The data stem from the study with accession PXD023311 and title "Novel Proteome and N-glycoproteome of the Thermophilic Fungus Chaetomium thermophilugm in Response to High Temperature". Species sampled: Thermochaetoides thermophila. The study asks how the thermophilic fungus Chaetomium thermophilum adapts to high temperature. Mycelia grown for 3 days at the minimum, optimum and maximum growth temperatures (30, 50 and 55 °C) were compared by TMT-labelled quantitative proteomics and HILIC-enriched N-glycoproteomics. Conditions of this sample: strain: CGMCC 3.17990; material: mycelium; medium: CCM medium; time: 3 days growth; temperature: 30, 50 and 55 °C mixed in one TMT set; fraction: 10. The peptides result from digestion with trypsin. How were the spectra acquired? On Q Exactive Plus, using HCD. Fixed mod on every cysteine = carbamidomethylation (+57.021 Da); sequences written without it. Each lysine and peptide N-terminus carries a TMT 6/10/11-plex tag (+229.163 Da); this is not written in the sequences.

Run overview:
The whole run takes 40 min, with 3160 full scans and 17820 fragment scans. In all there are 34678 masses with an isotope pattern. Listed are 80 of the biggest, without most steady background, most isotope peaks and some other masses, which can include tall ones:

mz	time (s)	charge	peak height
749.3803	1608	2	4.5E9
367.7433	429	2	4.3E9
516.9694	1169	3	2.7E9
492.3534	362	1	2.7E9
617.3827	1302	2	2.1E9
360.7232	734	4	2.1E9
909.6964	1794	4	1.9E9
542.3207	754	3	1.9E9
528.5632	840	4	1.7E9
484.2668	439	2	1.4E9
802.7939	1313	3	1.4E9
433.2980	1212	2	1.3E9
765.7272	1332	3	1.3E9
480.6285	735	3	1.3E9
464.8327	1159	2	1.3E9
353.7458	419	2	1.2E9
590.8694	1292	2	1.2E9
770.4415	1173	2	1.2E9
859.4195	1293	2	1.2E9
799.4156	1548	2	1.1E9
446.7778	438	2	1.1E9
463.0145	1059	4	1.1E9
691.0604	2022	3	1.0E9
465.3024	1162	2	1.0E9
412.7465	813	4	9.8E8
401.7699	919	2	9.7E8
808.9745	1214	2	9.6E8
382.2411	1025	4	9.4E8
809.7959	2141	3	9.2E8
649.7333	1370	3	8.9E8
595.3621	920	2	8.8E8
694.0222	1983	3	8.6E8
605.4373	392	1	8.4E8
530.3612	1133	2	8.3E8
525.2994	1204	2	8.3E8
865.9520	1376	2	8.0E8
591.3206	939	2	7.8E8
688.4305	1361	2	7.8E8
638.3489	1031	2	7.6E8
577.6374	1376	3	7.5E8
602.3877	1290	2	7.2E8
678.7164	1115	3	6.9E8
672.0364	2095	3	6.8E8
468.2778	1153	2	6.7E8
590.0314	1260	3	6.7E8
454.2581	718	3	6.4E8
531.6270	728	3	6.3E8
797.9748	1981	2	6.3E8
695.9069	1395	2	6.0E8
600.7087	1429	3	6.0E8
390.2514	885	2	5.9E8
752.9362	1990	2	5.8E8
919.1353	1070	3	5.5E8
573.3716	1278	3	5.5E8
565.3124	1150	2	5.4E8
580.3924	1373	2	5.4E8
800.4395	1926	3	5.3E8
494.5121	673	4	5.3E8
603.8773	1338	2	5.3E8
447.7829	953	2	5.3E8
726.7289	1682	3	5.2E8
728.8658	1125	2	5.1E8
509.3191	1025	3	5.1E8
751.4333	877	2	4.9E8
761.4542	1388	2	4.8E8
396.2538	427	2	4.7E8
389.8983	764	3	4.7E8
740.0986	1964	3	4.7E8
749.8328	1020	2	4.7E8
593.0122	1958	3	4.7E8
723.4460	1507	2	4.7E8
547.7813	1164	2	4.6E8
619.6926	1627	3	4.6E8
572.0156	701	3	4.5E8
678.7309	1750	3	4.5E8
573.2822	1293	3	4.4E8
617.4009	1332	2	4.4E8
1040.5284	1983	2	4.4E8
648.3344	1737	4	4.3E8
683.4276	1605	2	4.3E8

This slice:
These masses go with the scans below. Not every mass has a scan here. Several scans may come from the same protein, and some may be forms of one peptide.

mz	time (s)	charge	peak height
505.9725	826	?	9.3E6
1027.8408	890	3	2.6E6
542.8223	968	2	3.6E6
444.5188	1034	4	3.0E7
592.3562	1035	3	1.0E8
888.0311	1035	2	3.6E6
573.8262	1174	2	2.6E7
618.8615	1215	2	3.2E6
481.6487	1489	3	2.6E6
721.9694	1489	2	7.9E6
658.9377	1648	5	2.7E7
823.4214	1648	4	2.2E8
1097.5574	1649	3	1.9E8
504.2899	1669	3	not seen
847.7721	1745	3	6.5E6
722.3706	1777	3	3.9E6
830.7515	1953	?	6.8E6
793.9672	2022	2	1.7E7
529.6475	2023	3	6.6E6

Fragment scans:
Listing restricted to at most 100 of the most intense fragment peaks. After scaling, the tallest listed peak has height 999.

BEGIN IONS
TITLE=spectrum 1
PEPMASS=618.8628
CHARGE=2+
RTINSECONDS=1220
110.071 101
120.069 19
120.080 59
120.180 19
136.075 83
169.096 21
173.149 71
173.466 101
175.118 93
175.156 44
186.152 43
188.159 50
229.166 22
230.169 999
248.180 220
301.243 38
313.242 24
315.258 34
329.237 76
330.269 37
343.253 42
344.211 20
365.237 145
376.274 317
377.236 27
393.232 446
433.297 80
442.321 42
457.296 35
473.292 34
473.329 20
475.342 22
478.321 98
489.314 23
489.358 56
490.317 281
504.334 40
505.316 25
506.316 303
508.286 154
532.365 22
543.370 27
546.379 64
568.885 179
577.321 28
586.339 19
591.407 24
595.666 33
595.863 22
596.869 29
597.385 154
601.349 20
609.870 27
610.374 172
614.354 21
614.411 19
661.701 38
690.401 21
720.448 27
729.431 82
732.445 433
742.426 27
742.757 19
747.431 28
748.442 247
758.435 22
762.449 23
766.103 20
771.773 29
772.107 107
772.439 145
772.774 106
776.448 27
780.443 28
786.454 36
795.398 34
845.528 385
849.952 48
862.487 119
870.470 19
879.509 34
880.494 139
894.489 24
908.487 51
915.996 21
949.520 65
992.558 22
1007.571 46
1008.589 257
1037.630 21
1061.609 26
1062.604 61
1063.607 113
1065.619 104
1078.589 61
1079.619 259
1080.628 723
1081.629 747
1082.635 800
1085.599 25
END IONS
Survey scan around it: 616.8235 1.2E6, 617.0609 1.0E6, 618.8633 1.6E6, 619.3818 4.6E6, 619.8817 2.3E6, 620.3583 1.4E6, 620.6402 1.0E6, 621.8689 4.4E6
Ion assignments: 136.075 imm Y; 175.118 y1; 230.169 whole tag; 301.243 a1; 329.237 b1; 442.321 b2; 508.286 y4; 543.370 b3; 614.411 b4; 729.431 b5; 786.454 b6; 795.398 y7; 908.487 y8; 949.520 b7; 1062.604 b8
Hits:
1) VITADGYLR (confidence 0.90)
Protein: FAD-binding PCMH-type domain-containing protein (CTHT_0069200, G0SH96, Chaetomium thermophilum)

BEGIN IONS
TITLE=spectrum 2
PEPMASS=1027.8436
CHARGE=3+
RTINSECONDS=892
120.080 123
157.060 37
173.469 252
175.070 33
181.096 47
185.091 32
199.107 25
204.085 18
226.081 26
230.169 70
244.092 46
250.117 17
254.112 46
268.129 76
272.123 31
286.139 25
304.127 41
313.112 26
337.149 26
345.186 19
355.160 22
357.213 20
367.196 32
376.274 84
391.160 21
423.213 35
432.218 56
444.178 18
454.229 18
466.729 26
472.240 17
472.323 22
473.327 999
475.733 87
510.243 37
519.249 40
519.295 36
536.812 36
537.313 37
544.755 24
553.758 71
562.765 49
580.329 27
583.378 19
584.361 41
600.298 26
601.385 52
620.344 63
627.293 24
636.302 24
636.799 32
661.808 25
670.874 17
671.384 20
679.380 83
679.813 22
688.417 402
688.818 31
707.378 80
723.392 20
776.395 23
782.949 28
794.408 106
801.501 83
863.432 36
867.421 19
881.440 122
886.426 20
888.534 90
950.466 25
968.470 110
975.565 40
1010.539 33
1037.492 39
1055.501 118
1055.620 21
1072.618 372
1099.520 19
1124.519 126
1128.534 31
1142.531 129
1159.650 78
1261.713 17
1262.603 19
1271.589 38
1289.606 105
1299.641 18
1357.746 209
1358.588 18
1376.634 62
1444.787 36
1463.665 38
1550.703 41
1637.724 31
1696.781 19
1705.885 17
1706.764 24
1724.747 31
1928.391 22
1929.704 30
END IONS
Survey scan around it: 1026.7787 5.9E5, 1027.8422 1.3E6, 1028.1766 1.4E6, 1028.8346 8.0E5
Ion assignments: 120.080 imm F; 157.060 internal-SS-18; 175.070 internal-SS; 181.096 internal-PT-18; 185.091 internal-SP; 199.107 internal-PT; 230.169 whole tag; 254.112 internal-SSP-18; 268.129 internal-SPT-18; 272.123 internal-SSP; 286.139 internal-SPT; 376.274 y1; 472.240 internal-PSSIS; 473.327 y2; 519.295 b3; 536.812 y8^2; 537.313 y8^2 iso1; 580.329 y9^2; 583.378 y3-18; 584.361 y3-17; 600.298 internal-PSSISQ; 601.385 y3; 620.344 b4; 679.380 y11^2; 688.417 y4; 707.378 b5; 776.395 b6-18; 794.408 b6; 801.501 y5; 863.432 b7-18; 881.440 b7; 888.534 y6; 950.466 b8-18; 968.470 b8; 975.565 y7; 1037.492 b9-18; 1055.501 b9; 1072.618 y8; 1124.519 b10-18; 1142.531 b10; 1159.650 y9; 1271.589 b11-18; 1289.606 b11; 1357.746 y11; 1376.634 b12; 1444.787 y12; 1463.665 b13; 1550.703 b14; 1637.724 b15; 1705.885 y15; 1706.764 b16-18; 1724.747 b16
Hits:
1) STTTSSSSSSFSSSSSPTSPSSISQPK (confidence 0.99)
Protein: 5-demethoxyubiquinone hydroxylase, mitochondrial (COQ7, G0S9I3, Chaetomium thermophilum)

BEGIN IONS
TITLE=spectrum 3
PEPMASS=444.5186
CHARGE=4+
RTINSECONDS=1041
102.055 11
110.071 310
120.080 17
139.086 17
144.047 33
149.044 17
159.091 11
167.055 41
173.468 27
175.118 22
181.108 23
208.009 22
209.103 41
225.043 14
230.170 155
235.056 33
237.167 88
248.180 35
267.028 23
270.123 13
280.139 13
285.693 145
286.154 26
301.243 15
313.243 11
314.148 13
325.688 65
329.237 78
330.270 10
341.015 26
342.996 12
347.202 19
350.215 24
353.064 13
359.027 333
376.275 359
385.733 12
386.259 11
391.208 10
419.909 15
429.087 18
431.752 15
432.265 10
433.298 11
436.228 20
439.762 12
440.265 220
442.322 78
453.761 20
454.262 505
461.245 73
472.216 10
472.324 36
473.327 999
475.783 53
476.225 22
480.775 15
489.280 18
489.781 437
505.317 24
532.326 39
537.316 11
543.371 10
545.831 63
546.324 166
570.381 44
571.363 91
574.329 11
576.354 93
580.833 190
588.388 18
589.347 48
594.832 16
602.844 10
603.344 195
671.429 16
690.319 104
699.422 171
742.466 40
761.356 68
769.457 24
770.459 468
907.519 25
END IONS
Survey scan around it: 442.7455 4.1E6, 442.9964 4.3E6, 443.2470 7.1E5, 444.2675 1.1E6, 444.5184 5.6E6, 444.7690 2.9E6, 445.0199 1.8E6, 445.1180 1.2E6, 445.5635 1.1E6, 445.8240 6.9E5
Ion assignments: 102.055 imm E; 110.071 imm H; 181.108 internal-AH-28; 209.103 internal-AH; 230.170 whole tag; 237.167 y2^2; 280.139 internal-AHA; 285.693 y3^2; 301.243 a1; 329.237 b1; 376.275 y1; 436.228 internal-HALN; 440.265 prec-17^4; 442.322 b2; 454.262 b6^2; 473.327 y2; 480.775 b7-18^2; 489.781 b7^2; 537.316 b8-18^2; 543.371 a3; 546.324 b8^2; 570.381 y3; 571.363 b3; 594.832 b9-17^2; 603.344 b9^2; 671.429 a4; 699.422 b4; 742.466 a5; 770.459 b5; 907.519 b6
Hits:
1) VLEQAHALNPPK (confidence 0.99)
Protein: FAD-binding PCMH-type domain-containing protein (CTHT_0069200, G0SH96, Chaetomium thermophilum)

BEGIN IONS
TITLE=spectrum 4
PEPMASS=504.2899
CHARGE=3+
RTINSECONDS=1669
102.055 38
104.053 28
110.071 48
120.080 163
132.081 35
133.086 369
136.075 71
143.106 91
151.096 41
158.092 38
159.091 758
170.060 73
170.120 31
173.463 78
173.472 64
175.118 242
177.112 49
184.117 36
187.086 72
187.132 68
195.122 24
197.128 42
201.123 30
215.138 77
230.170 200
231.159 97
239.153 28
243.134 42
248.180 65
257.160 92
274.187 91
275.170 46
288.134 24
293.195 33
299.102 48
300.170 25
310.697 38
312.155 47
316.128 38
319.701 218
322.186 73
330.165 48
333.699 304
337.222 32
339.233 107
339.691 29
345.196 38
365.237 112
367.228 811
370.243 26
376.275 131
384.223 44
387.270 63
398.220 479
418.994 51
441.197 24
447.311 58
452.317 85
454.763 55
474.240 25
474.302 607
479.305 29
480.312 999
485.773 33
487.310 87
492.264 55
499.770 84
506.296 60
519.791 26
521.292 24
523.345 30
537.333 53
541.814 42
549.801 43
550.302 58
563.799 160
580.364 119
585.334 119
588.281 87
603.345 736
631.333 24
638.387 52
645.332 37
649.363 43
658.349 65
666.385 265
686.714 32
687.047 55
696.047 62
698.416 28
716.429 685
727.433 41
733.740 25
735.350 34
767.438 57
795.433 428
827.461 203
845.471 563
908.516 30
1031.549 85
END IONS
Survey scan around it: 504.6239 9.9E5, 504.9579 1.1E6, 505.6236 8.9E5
Ion assignments: 102.055 imm E; 110.071 imm H; 158.092 y1-17; 159.091 imm W; 175.118 y1; 184.117 b1^2; 201.123 internal-SL; 215.138 internal-EL-28; 230.170 whole tag; 243.134 internal-EL; 257.160 y2-17; 274.187 y2; 288.134 internal-WE-28; 300.170 internal-LW; 312.155 internal-LES-18; 316.128 internal-WE; 330.165 internal-LES; 333.699 b3^2; 339.233 a1; 367.228 b1; 370.243 y3-17; 387.270 y3; 398.220 b4^2; 452.317 a2; 454.763 b5^2; 474.302 y4; 480.312 b2; 585.334 y5-18; 603.345 y5; 666.385 b3; 698.416 y6-18; 716.429 y6; 767.438 a4; 795.433 b4; 827.461 y7-18; 845.471 y7; 908.516 b5; 1031.549 y8
Hits:
1) HLWELESLVR (confidence 0.99)
Protein: Nucleoporin NUP84 (NUP84, G0SER9, Chaetomium thermophilum)

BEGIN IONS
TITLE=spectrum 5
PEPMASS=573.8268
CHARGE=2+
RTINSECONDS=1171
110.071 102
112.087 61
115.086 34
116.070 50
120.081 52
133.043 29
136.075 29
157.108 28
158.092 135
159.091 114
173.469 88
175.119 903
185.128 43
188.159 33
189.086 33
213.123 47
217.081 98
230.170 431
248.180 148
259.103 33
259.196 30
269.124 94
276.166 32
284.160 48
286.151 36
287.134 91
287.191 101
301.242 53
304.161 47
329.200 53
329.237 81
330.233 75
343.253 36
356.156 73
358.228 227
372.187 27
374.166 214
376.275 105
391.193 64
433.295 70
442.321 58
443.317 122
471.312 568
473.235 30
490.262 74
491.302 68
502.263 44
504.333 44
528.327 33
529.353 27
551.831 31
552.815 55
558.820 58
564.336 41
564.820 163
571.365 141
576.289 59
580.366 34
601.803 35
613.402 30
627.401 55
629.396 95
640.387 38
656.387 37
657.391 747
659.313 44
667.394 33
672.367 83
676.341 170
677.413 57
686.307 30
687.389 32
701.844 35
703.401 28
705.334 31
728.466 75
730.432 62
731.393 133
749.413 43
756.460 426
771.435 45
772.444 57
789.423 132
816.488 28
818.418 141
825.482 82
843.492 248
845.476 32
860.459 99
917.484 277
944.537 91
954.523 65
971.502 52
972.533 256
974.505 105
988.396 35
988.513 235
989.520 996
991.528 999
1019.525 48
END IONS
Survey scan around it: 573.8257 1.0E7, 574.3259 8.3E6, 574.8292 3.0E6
Ion assignments: 112.087 imm R-17; 157.108 y1-18; 158.092 y1-17; 159.091 imm W; 175.119 y1; 185.128 internal-AI; 189.086 internal-SE-28; 217.081 internal-SE; 230.170 whole tag; 259.196 a1; 286.151 y2-18; 287.134 y2-17; 287.191 b1; 304.161 y2; 330.233 a2; 358.228 b2; 374.166 y3-17; 391.193 y3; 443.317 a3; 471.312 b3; 473.235 y4-17; 490.262 y4; 564.820 prec-18^2; 629.396 a4; 657.391 b4; 659.313 y5-17; 676.341 y5; 728.466 a5; 756.460 b5; 789.423 y6; 825.482 b6-18; 843.492 b6; 860.459 y7; 944.537 a7; 954.523 b7-18; 972.533 b7
Hits:
1) GAIWVSER (confidence 0.99)
Protein: 5-demethoxyubiquinone hydroxylase, mitochondrial (COQ7, G0S9I3, Chaetomium thermophilum)

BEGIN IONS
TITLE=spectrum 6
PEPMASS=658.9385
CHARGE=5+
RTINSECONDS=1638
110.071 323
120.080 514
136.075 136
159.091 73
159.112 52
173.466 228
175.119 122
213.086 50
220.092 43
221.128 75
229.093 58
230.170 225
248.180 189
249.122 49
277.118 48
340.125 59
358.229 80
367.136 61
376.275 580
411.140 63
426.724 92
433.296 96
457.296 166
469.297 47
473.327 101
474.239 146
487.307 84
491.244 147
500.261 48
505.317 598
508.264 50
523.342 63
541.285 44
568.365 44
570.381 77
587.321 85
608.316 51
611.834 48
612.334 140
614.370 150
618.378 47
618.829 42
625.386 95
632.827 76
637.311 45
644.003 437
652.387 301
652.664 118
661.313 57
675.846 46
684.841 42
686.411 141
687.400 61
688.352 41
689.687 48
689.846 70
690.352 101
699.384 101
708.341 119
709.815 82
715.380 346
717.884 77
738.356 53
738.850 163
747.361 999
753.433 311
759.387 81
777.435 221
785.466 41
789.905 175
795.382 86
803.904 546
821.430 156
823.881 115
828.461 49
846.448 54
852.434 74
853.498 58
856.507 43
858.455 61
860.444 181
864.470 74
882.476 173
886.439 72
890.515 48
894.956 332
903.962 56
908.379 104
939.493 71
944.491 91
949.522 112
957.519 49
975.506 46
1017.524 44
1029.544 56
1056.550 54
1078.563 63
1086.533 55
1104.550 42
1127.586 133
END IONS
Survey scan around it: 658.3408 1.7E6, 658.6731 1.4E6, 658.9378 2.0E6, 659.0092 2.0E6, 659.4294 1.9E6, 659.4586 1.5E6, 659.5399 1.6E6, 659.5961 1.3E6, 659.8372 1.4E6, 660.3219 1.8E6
Ion assignments: 110.071 imm H; 120.080 imm F; 221.128 internal-TF-28; 229.093 internal-NN; 230.170 whole tag; 249.122 internal-TF; 277.118 internal-FE; 358.229 b1; 367.136 internal-HND; 376.275 y1; 457.296 b2; 487.307 y2-18; 505.317 y2; 570.381 b3; 632.827 b9^2; 652.387 y3; 689.846 b10^2; 690.352 b10^2 iso1; 738.356 b11-18^2; 738.850 b11-17^2; 747.361 b11^2; 753.433 y4; 803.904 b12^2; 828.461 b5; 860.444 b13^2; 864.470 y5-18; 882.476 y5; 894.956 b14-18^2; 903.962 b14^2; 944.491 b15-18^2; 1017.524 b16^2; 1029.544 y6; 1056.550 b7; 1127.586 b8
Hits:
1) QVIEENNAHNDLISVQNNFETFEK (confidence 0.99)
Protein: PH domain-containing protein (CTHT_0043960, G0S8Z2, Chaetomium thermophilum)

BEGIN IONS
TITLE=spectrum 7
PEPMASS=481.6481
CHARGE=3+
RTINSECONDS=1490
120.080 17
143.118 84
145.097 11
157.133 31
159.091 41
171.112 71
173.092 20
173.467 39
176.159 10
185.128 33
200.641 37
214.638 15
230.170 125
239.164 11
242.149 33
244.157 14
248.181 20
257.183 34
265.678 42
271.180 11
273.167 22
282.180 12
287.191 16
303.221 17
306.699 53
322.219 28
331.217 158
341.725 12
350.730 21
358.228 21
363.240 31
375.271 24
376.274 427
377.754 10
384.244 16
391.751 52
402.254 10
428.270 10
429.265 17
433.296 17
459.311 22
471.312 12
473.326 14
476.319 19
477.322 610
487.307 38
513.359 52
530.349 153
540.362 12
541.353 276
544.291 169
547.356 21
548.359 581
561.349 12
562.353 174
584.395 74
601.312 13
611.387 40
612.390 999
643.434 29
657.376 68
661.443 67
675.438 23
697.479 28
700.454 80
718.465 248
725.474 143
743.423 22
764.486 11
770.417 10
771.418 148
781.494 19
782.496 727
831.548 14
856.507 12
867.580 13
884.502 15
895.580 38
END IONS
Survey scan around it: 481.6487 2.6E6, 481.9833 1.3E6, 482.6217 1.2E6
Ion assignments: 143.118 internal-IG-28; 145.097 internal-AT-28; 157.133 internal-IA-28; 171.112 internal-IG; 173.092 internal-AT; 185.128 internal-IA; 230.170 whole tag; 239.164 y2^2; 242.149 internal-AIG; 265.678 y3-18^2; 282.180 internal-PIA; 303.221 a1; 322.219 y4-18^2; 331.217 b1; 350.730 y5-18^2; 376.274 y1; 428.270 b2; 459.311 y2-18; 477.322 y2; 513.359 a3; 530.349 y3-18; 541.353 b3; 548.359 y3; 584.395 a4; 612.390 b4; 643.434 y4-18; 661.443 y4; 697.479 a5; 700.454 y5-18; 718.465 y5; 725.474 b5; 764.486 b6-18; 782.496 b6; 831.548 y6; 867.580 a7; 895.580 b7
Hits:
1) TPIAIGLATK (confidence 0.99)
Protein: Uncharacterized protein (CTHT_0051550, G0SDF0, Chaetomium thermophilum)

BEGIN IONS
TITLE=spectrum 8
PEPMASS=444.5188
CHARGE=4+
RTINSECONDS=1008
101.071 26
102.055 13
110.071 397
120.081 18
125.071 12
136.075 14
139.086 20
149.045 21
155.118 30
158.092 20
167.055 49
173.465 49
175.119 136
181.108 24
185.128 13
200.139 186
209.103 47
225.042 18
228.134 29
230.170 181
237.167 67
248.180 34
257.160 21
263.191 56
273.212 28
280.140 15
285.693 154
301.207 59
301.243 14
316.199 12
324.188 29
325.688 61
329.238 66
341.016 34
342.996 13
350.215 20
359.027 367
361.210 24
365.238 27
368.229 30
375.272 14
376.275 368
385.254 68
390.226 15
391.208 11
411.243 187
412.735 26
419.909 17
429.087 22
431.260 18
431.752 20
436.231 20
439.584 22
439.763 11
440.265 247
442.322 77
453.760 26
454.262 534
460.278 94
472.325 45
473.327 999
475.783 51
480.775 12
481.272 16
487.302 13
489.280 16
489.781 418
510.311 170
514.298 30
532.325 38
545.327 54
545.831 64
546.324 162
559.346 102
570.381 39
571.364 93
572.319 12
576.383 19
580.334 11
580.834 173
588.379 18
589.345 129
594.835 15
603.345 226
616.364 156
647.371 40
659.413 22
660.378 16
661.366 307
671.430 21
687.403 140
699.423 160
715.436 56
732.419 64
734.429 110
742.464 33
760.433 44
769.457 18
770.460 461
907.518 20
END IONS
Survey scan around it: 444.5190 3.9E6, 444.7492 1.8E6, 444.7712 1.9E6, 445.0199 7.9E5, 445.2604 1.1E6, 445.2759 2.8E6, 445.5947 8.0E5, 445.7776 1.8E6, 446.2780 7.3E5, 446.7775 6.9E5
The same precursor as scan 3. Shared peaks include scan 3's b7^2, b8^2, b9^2, y1, y2, y2^2, y3 and y3^2.
Ion assignments: 101.071 imm Q; 102.055 imm E; 110.071 imm H; 181.108 internal-AH-28; 185.128 internal-AL; 200.139 internal-LN-28; 209.103 internal-AH; 228.134 internal-LN; 230.170 whole tag; 237.167 y2^2; 280.140 internal-AHA; 285.693 y3^2; 301.243 a1; 329.238 b1; 376.275 y1; 436.231 internal-HALN; 440.265 prec-17^4; 442.322 b2; 454.262 b6^2; 473.327 y2; 480.775 b7-18^2; 481.272 b7-17^2; 489.781 b7^2; 546.324 b8^2; 570.381 y3; 571.364 b3; 594.835 b9-17^2; 603.345 b9^2; 671.430 a4; 699.423 b4; 742.464 a5; 770.460 b5; 907.518 b6
Hits:
1) VLEQAHALNPPK (confidence 0.99)
Protein: FAD-binding PCMH-type domain-containing protein (CTHT_0069200, G0SH96, Chaetomium thermophilum)

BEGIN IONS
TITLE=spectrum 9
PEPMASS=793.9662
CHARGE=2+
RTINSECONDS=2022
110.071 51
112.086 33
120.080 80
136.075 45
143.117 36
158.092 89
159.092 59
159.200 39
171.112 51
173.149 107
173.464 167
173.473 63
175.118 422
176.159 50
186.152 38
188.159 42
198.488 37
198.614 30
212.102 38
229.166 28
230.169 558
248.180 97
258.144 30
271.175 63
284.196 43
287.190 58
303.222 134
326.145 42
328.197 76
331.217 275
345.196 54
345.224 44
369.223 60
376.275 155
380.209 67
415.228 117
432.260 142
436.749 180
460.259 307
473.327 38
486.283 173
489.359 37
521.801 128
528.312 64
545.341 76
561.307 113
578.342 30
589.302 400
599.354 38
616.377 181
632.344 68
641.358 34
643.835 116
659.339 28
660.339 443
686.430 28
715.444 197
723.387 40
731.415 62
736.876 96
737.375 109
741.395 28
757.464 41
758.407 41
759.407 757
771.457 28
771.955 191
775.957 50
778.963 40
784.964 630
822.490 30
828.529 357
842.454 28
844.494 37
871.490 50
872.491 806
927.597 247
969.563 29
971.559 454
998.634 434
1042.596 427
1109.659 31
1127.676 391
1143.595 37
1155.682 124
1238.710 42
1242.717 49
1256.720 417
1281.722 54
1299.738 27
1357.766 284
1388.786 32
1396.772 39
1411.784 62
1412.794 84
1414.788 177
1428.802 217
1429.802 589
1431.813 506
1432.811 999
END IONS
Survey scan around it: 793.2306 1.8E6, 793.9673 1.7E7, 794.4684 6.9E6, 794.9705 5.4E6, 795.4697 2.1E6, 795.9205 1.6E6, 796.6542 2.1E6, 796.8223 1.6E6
Ion assignments: 112.086 imm R-17; 143.117 internal-AV-28; 158.092 y1-17; 171.112 internal-AV; 175.118 y1; 230.169 whole tag; 258.144 internal-LSG; 271.175 y2-17; 284.196 internal-AVL; 303.222 a1; 328.197 y3-17; 331.217 b1; 345.224 y3; 415.228 y4-17; 432.260 y4; 460.259 b2; 528.312 y5-17; 545.341 y5; 561.307 a3; 589.302 b3; 599.354 y6-17; 616.377 y6; 632.344 a4; 660.339 b4; 715.444 y7; 731.415 a5; 741.395 b5-18; 759.407 b5; 784.964 prec-18^2; 828.529 y8; 844.494 a6; 872.491 b6; 927.597 y9; 971.559 b7; 998.634 y10; 1042.596 b8; 1109.659 y11-18; 1127.676 y11; 1155.682 b9; 1238.710 y12-18; 1242.717 b10; 1256.720 y12; 1281.722 b11-18; 1299.738 b11
Hits:
1) TEEAVLVALSGLR (confidence 0.99)
Protein: Uncharacterized protein (CTHT_0001020, G0RYY5, Chaetomium thermophilum)

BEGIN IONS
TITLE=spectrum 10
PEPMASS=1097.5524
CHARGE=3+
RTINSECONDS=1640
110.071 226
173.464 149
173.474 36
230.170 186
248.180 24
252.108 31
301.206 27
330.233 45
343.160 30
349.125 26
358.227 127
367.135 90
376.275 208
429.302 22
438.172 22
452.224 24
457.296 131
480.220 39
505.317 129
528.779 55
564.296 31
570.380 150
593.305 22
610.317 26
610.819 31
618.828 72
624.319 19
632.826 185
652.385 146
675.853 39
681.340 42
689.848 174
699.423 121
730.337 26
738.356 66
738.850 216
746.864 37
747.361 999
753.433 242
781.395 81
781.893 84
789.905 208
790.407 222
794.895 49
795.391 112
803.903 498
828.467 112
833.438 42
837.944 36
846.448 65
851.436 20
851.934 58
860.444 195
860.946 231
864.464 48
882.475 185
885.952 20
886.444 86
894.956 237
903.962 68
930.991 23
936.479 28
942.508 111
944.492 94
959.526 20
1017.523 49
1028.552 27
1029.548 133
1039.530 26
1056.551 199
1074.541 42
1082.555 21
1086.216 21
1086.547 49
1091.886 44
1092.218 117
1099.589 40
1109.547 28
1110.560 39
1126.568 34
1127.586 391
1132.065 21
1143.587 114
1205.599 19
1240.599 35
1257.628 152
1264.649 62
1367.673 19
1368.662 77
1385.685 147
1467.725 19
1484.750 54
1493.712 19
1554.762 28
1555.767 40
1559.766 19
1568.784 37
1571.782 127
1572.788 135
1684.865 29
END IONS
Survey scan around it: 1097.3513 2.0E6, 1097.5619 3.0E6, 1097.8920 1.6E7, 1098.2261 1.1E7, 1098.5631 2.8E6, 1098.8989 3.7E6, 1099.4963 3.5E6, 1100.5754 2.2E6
Same neutral mass as scan 6, in a different charge state and at about the same time. Recurring here: scan 6's b14^2, b16^2, y1, y2, y3, y4, y5 and y6.
Ion assignments: 110.071 imm H; 230.170 whole tag; 252.108 internal-HN; 330.233 a1; 343.160 internal-NDL; 358.227 b1; 367.135 internal-HND; 376.275 y1; 429.302 a2; 438.172 internal-AHND; 457.296 b2; 480.220 internal-HNDL; 505.317 y2; 570.380 b3; 624.319 b9-17^2; 632.826 b9^2; 652.385 y3; 681.340 b10-17^2; 689.848 b10^2; 699.423 b4; 738.356 b11-18^2; 738.850 b11-17^2; 747.361 b11^2; 753.433 y4; 794.895 b12-18^2; 795.391 b12-17^2; 803.903 b12^2; 828.467 b5; 851.436 b13-18^2; 851.934 b13-17^2; 860.444 b13^2; 860.946 b13^2 iso1; 864.464 y5-18; 882.475 y5; 894.956 b14-18^2; 903.962 b14^2; 942.508 b6; 944.492 b15-18^2; 1017.523 b16^2; 1028.552 a7; 1029.548 y6; 1039.530 b7-17; 1056.551 b7; 1074.541 b17^2; 1082.555 y16^2; 1091.886 prec-17^3; 1092.218 prec-17^3 iso1; 1099.589 a8; 1109.547 y17-17^2; 1110.560 b8-17; 1126.568 y7-17; 1127.586 b8; 1143.587 y7; 1240.599 y8-17; 1257.628 y8; 1264.649 b9; 1367.673 y9-18; 1368.662 y9-17; 1385.685 y9; 1467.725 y10-17; 1484.750 y10; 1493.712 b11; 1554.762 y11-17; 1555.767 y11-17 iso1; 1571.782 y11; 1572.788 y11 iso1; 1684.865 y12
Hits:
1) QVIEENNAHNDLISVQNNFETFEK (confidence 0.90)
Protein: PH domain-containing protein (CTHT_0043960, G0S8Z2, Chaetomium thermophilum)

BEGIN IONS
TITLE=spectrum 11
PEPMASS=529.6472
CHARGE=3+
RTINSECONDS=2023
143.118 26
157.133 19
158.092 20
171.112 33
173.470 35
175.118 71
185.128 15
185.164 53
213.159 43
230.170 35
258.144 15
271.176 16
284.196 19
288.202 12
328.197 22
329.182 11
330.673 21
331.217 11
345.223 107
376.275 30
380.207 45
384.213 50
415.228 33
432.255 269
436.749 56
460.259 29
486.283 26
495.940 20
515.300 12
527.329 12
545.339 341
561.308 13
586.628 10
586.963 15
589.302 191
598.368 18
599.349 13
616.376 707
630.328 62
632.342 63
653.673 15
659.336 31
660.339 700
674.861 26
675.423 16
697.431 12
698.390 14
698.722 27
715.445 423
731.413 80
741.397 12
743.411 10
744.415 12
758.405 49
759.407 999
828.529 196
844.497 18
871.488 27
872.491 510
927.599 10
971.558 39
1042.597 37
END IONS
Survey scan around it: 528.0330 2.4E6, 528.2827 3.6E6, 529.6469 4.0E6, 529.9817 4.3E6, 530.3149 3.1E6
Same neutral mass as scan 9, in a different charge state and at about the same time. Recurring here: that scan's y1, y3, y4, y5, y6, y7, y8 and y9.
Ion assignments: 143.118 internal-AV-28; 157.133 internal-AL-28; 158.092 y1-17; 171.112 internal-AV; 175.118 y1; 185.128 internal-AL; 185.164 internal-VL-28; 213.159 internal-VL; 230.170 whole tag; 258.144 internal-LSG; 271.176 y2-17; 284.196 internal-AVL; 288.202 y2; 328.197 y3-17; 329.182 internal-ALSG; 331.217 b1; 345.223 y3; 415.228 y4-17; 432.255 y4; 460.259 b2; 527.329 y5-18; 545.339 y5; 561.308 a3; 589.302 b3; 598.368 y6-18; 599.349 y6-17; 616.376 y6; 632.342 a4; 660.339 b4; 697.431 y7-18; 715.445 y7; 731.413 a5; 741.397 b5-18; 759.407 b5; 828.529 y8; 844.497 a6; 872.491 b6; 927.599 y9; 971.558 b7; 1042.597 b8
Hits:
1) TEEAVLVALSGLR (confidence 0.99)
Protein: Uncharacterized protein (CTHT_0001020, G0RYY5, Chaetomium thermophilum)

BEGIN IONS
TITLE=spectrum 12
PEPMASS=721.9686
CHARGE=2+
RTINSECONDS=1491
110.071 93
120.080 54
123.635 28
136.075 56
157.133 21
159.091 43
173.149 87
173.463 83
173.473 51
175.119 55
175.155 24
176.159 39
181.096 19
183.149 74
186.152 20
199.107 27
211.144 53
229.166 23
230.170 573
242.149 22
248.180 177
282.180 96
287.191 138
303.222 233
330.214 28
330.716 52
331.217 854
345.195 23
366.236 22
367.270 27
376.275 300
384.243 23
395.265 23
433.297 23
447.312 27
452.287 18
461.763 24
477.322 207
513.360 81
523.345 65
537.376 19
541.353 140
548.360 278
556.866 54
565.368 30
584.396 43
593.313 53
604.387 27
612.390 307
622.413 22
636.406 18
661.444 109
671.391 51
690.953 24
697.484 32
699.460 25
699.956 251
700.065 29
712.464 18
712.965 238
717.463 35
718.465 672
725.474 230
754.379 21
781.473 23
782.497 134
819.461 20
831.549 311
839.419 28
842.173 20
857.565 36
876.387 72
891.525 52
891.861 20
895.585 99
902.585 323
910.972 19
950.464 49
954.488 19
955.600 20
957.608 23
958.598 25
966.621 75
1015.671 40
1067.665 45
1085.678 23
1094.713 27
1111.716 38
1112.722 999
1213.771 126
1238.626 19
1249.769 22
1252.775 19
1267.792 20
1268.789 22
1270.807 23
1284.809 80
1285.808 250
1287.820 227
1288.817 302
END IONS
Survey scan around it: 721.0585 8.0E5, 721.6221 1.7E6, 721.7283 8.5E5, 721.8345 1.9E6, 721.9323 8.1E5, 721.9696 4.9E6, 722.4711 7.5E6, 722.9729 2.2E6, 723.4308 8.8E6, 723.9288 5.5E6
Same neutral mass as scan 7, in a different charge state and at about the same time. Shared peaks include that scan's b6, b7, y1, y2, y3, y4, y5 and y6.
Ion assignments: 183.149 internal-PI-28; 211.144 internal-PI; 230.170 whole tag; 242.149 internal-AIG; 282.180 internal-PIA; 303.222 a1; 331.217 b1; 376.275 y1; 395.265 internal-PIAI; 452.287 internal-PIAIG; 477.322 y2; 513.360 a3; 523.345 b3-18; 541.353 b3; 548.360 y3; 556.866 y9^2; 565.368 internal-PIAIGL; 584.396 a4; 612.390 b4; 661.444 y4; 697.484 a5; 712.965 prec-18^2; 718.465 y5; 725.474 b5; 782.497 b6; 831.549 y6; 895.585 b7; 902.585 y7; 966.621 b8; 1015.671 y8; 1067.665 b9; 1094.713 y9-18; 1112.722 y9
Hits:
1) TPIAIGLATK (confidence 0.99)
Protein: Uncharacterized protein (CTHT_0051550, G0SDF0, Chaetomium thermophilum)

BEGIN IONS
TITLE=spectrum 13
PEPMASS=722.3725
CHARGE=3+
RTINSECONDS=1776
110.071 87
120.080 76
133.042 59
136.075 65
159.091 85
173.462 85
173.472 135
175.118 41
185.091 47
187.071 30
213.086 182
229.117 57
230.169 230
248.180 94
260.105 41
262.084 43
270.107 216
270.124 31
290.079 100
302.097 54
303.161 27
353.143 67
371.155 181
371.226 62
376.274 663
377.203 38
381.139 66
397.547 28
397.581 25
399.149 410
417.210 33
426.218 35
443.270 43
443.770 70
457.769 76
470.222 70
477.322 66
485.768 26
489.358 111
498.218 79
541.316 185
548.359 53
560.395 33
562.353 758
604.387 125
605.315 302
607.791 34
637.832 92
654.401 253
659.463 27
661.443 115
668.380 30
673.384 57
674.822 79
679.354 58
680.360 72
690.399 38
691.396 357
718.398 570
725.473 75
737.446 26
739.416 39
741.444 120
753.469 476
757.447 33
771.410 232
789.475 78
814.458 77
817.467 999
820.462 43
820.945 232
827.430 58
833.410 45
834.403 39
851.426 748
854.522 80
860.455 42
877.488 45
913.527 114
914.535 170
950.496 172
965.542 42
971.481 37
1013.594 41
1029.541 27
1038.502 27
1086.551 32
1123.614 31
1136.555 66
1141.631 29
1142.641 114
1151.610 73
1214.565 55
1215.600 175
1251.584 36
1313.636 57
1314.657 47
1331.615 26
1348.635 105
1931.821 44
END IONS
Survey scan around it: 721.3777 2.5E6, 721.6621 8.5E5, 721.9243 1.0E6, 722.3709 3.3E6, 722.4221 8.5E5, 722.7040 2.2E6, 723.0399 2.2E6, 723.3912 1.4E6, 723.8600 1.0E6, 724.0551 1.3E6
Ion assignments: 133.042 imm C(cam); 159.091 imm W; 185.091 internal-PD-28; 187.071 internal-GE; 213.086 internal-PD; 229.117 internal-LD; 230.169 whole tag; 260.105 internal-VC; 262.084 internal-CE-28; 270.107 internal-PDG; 290.079 internal-CE; 302.097 internal-DGE; 376.274 y1; 377.203 b1; 399.149 internal-PDGE; 417.210 y4-18^2; 426.218 y4^2; 498.218 internal-PDGEV; 541.316 b3-64; 562.353 y2; 605.315 b3; 654.401 b4-64; 673.384 y3-18; 674.822 y9^2; 690.399 a4; 691.396 y3; 718.398 b4; 753.469 b5-64; 789.475 a5; 817.467 b5; 833.410 y4-18; 834.403 y4-17; 851.426 y4; 950.496 y5; 965.542 b7-64; 1029.541 b7; 1136.555 y7; 1151.610 b9-64; 1215.600 b9; 1251.584 y8; 1331.615 y9-17; 1348.635 y9
Hits:
1) M(ox)LDLVPDGEVCEWK (confidence 0.99)
Protein: FAD-binding domain-containing protein (CTHT_0033290, G0S5K6, Chaetomium thermophilum)

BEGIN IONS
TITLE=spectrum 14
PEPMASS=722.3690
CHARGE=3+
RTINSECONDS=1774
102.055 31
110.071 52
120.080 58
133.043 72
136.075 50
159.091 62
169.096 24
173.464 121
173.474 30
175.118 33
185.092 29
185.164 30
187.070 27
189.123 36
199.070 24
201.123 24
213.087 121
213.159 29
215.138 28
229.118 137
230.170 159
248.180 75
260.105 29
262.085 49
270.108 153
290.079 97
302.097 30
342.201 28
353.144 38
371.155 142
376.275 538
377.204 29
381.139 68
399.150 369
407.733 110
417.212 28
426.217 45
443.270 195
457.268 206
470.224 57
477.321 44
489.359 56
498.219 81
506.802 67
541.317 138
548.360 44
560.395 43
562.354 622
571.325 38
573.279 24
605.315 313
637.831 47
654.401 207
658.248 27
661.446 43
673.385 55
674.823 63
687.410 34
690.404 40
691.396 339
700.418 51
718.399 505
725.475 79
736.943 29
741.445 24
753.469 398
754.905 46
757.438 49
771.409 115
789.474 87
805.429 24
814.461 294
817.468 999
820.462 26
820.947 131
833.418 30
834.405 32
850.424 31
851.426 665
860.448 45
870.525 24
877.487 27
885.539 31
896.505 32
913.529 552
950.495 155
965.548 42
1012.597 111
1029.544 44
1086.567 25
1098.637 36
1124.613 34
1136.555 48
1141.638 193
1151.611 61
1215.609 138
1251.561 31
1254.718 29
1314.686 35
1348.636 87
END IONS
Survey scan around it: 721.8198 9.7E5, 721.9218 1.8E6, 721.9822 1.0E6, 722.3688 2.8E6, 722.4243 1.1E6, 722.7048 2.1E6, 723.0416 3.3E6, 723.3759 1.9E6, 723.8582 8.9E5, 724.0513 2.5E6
The same precursor as scan 13 and at about the same time. Shared peaks include that scan's y2, y3, y4, y4^2, y5, y7, y9 and y9^2.
Ion assignments: 102.055 imm E; 133.043 imm C(cam); 159.091 imm W; 185.092 internal-PD-28; 185.164 internal-LV-28; 187.070 internal-GE; 201.123 internal-LD-28; 213.087 internal-PD; 213.159 internal-LV; 229.118 internal-LD; 230.170 whole tag; 260.105 internal-VC; 262.085 internal-CE-28; 270.108 internal-PDG; 290.079 internal-CE; 302.097 internal-DGE; 342.201 internal-LDL; 376.275 y1; 377.204 b1; 399.150 internal-PDGE; 417.212 y4-18^2; 426.217 y4^2; 498.219 internal-PDGEV; 541.317 b3-64; 562.354 y2; 605.315 b3; 654.401 b4-64; 658.248 internal-PDGEVC; 673.385 y3-18; 674.823 y9^2; 690.404 a4; 691.396 y3; 718.399 b4; 753.469 b5-64; 789.474 a5; 817.468 b5; 833.418 y4-18; 834.405 y4-17; 851.426 y4; 896.505 b6-18; 950.495 y5; 965.548 b7-64; 1029.544 b7; 1086.567 b8; 1136.555 y7; 1151.611 b9-64; 1215.609 b9; 1314.686 b10; 1348.636 y9
Hits:
1) M(ox)LDLVPDGEVCEWK (confidence 0.99)
Protein: FAD-binding domain-containing protein (CTHT_0033290, G0S5K6, Chaetomium thermophilum)

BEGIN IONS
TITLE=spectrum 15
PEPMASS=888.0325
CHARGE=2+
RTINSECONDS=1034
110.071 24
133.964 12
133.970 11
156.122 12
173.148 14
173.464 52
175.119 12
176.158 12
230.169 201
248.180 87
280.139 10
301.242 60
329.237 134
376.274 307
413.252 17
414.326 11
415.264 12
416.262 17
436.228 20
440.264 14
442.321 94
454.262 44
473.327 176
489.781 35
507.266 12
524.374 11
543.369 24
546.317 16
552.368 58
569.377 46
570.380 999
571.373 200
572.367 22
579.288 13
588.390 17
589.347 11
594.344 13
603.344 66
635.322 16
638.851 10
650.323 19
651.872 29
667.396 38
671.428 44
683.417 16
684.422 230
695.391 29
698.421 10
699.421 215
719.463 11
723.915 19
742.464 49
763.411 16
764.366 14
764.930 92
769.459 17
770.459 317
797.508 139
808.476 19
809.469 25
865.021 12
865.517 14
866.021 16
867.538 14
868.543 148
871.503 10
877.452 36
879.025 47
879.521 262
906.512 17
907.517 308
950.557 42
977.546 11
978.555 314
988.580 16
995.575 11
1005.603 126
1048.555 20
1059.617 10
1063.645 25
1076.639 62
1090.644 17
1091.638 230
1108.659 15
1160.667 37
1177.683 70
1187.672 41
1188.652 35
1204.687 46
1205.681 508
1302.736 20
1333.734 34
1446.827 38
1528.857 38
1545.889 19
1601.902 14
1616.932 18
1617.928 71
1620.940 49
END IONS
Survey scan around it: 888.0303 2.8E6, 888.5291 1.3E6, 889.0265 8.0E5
Same neutral mass as scan 8, in a different charge state and at about the same time. The peaks in common include scan 8's b6, b6^2, b7^2, b8^2, b9^2, y1, y2 and y3.
Ion assignments: 110.071 imm H; 230.169 whole tag; 280.139 internal-AHA; 301.242 a1; 329.237 b1; 376.274 y1; 414.326 a2; 436.228 internal-HALN; 442.321 b2; 454.262 b6^2; 473.327 y2; 489.781 b7^2; 543.369 a3; 546.317 b8^2; 552.368 y3-18; 570.380 y3; 594.344 b9-18^2; 603.344 b9^2; 651.872 b10^2; 667.396 y4-17; 671.428 a4; 684.422 y4; 699.421 b4; 723.915 y11^2; 742.464 a5; 770.459 b5; 797.508 y5; 868.543 y6; 879.025 prec-18^2; 879.521 prec-17^2; 907.517 b6; 950.557 a7; 978.555 b7; 988.580 y7-17; 1005.603 y7; 1059.617 y8-17; 1063.645 a8; 1076.639 y8; 1091.638 b8; 1177.683 a9; 1187.672 b9-18; 1188.652 b9-17; 1204.687 y9; 1205.681 b9; 1302.736 b10; 1333.734 y10; 1446.827 y11
Hits:
1) VLEQAHALNPPK (confidence 0.99)
Protein: FAD-binding PCMH-type domain-containing protein (CTHT_0069200, G0SH96, Chaetomium thermophilum)

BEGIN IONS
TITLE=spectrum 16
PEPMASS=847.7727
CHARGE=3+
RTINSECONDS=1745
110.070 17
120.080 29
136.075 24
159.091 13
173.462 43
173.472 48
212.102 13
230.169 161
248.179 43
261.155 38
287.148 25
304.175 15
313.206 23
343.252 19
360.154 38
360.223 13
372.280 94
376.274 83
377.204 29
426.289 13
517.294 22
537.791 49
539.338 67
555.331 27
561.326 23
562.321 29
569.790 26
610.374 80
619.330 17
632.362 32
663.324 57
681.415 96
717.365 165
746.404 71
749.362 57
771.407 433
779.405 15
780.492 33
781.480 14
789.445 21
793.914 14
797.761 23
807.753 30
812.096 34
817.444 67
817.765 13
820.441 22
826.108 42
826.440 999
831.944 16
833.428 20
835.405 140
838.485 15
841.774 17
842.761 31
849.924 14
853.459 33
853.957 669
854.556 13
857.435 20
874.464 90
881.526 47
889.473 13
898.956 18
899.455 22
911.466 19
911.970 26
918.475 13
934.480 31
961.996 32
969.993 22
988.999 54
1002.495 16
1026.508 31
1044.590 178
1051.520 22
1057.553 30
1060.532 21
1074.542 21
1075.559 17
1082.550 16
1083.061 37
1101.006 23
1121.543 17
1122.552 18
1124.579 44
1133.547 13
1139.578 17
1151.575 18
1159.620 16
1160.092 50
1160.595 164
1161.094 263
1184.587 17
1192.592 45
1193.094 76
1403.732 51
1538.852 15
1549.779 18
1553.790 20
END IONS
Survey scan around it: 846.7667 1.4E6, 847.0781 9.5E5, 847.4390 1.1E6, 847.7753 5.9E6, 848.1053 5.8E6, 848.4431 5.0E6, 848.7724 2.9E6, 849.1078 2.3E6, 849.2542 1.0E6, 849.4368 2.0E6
Ion assignments: 120.080 imm F; 136.075 imm Y; 230.169 whole tag; 360.154 internal-PFD; 376.274 y1; 377.204 b1; 426.289 b2-64; 539.338 y2; 555.331 b3-64; 569.790 b7^2; 610.374 y3; 619.330 b3; 681.415 y4; 749.362 b10^2; 771.407 y11-18^2; 826.440 prec-64^3; 835.405 b5; 841.774 prec-18^3; 853.957 y12^2; 881.526 y6; 911.466 y13^2; 911.970 y13^2 iso1; 918.475 b6-64; 961.996 y14^2; 1026.508 y15^2; 1044.590 y7; 1074.542 y16-17^2; 1083.061 y16^2; 1121.543 b7-17; 1122.552 b7-17 iso1; 1159.620 y8; 1403.732 y10
Hits:
1) M(ox)IETDFRPFDYTVAAYK (confidence 0.99)
Protein: Protein kinase domain-containing protein (CTHT_0041300, G0SA79, Chaetomium thermophilum)

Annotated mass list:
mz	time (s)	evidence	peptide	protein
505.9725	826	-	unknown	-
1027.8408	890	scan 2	STTTSSSSSSFSSSSSPTSPSSISQPK	COQ7
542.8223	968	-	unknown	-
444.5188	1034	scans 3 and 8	VLEQAHALNPPK	FAD-binding PCMH-type domain-containing protein (G0SH96)
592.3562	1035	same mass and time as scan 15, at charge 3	VLEQAHALNPPK	FAD-binding PCMH-type domain-containing protein (G0SH96)
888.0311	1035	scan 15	VLEQAHALNPPK	FAD-binding PCMH-type domain-containing protein (G0SH96)
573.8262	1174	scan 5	GAIWVSER	COQ7
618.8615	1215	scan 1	VITADGYLR	FAD-binding PCMH-type domain-containing protein (G0SH96)
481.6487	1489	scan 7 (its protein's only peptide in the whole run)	TPIAIGLATK	Uncharacterized protein (G0SDF0) (rests on one peptide)
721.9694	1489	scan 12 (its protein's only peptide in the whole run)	TPIAIGLATK	Uncharacterized protein (G0SDF0) (rests on one peptide)
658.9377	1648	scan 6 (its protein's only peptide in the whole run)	QVIEENNAHNDLISVQNNFETFEK	PH domain-containing protein (G0S8Z2) (rests on one peptide)
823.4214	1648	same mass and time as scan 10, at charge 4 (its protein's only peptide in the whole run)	QVIEENNAHNDLISVQNNFETFEK	PH domain-containing protein (G0S8Z2) (rests on one peptide)
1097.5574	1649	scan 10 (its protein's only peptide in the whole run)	QVIEENNAHNDLISVQNNFETFEK	PH domain-containing protein (G0S8Z2) (rests on one peptide)
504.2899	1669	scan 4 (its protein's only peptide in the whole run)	HLWELESLVR	NUP84 (rests on one peptide)
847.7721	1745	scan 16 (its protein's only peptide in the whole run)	M(ox)IETDFRPFDYTVAAYK	Protein kinase domain-containing protein (G0SA79) (rests on one peptide)
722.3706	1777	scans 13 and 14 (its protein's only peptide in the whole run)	M(ox)LDLVPDGEVCEWK	FAD-binding domain-containing protein (G0S5K6) (rests on one peptide)
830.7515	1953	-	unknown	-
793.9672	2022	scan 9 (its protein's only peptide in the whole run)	TEEAVLVALSGLR	Uncharacterized protein (G0RYY5) (rests on one peptide)
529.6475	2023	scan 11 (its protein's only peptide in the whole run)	TEEAVLVALSGLR	Uncharacterized protein (G0RYY5) (rests on one peptide)

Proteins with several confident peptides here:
- Scans 1, 3, 8 and 15: 2 peptides of FAD-binding PCMH-type domain-containing protein (CTHT_0069200, G0SH96, Chaetomium thermophilum). These scans cover residues 230-241 and 282-290 of its 603 residues.
- Scans 2 and 5: 2 peptides of 5-demethoxyubiquinone hydroxylase, mitochondrial (COQ7, G0S9I3, Chaetomium thermophilum). These scans cover residues 30-56 and 252-259 of its 260 residues.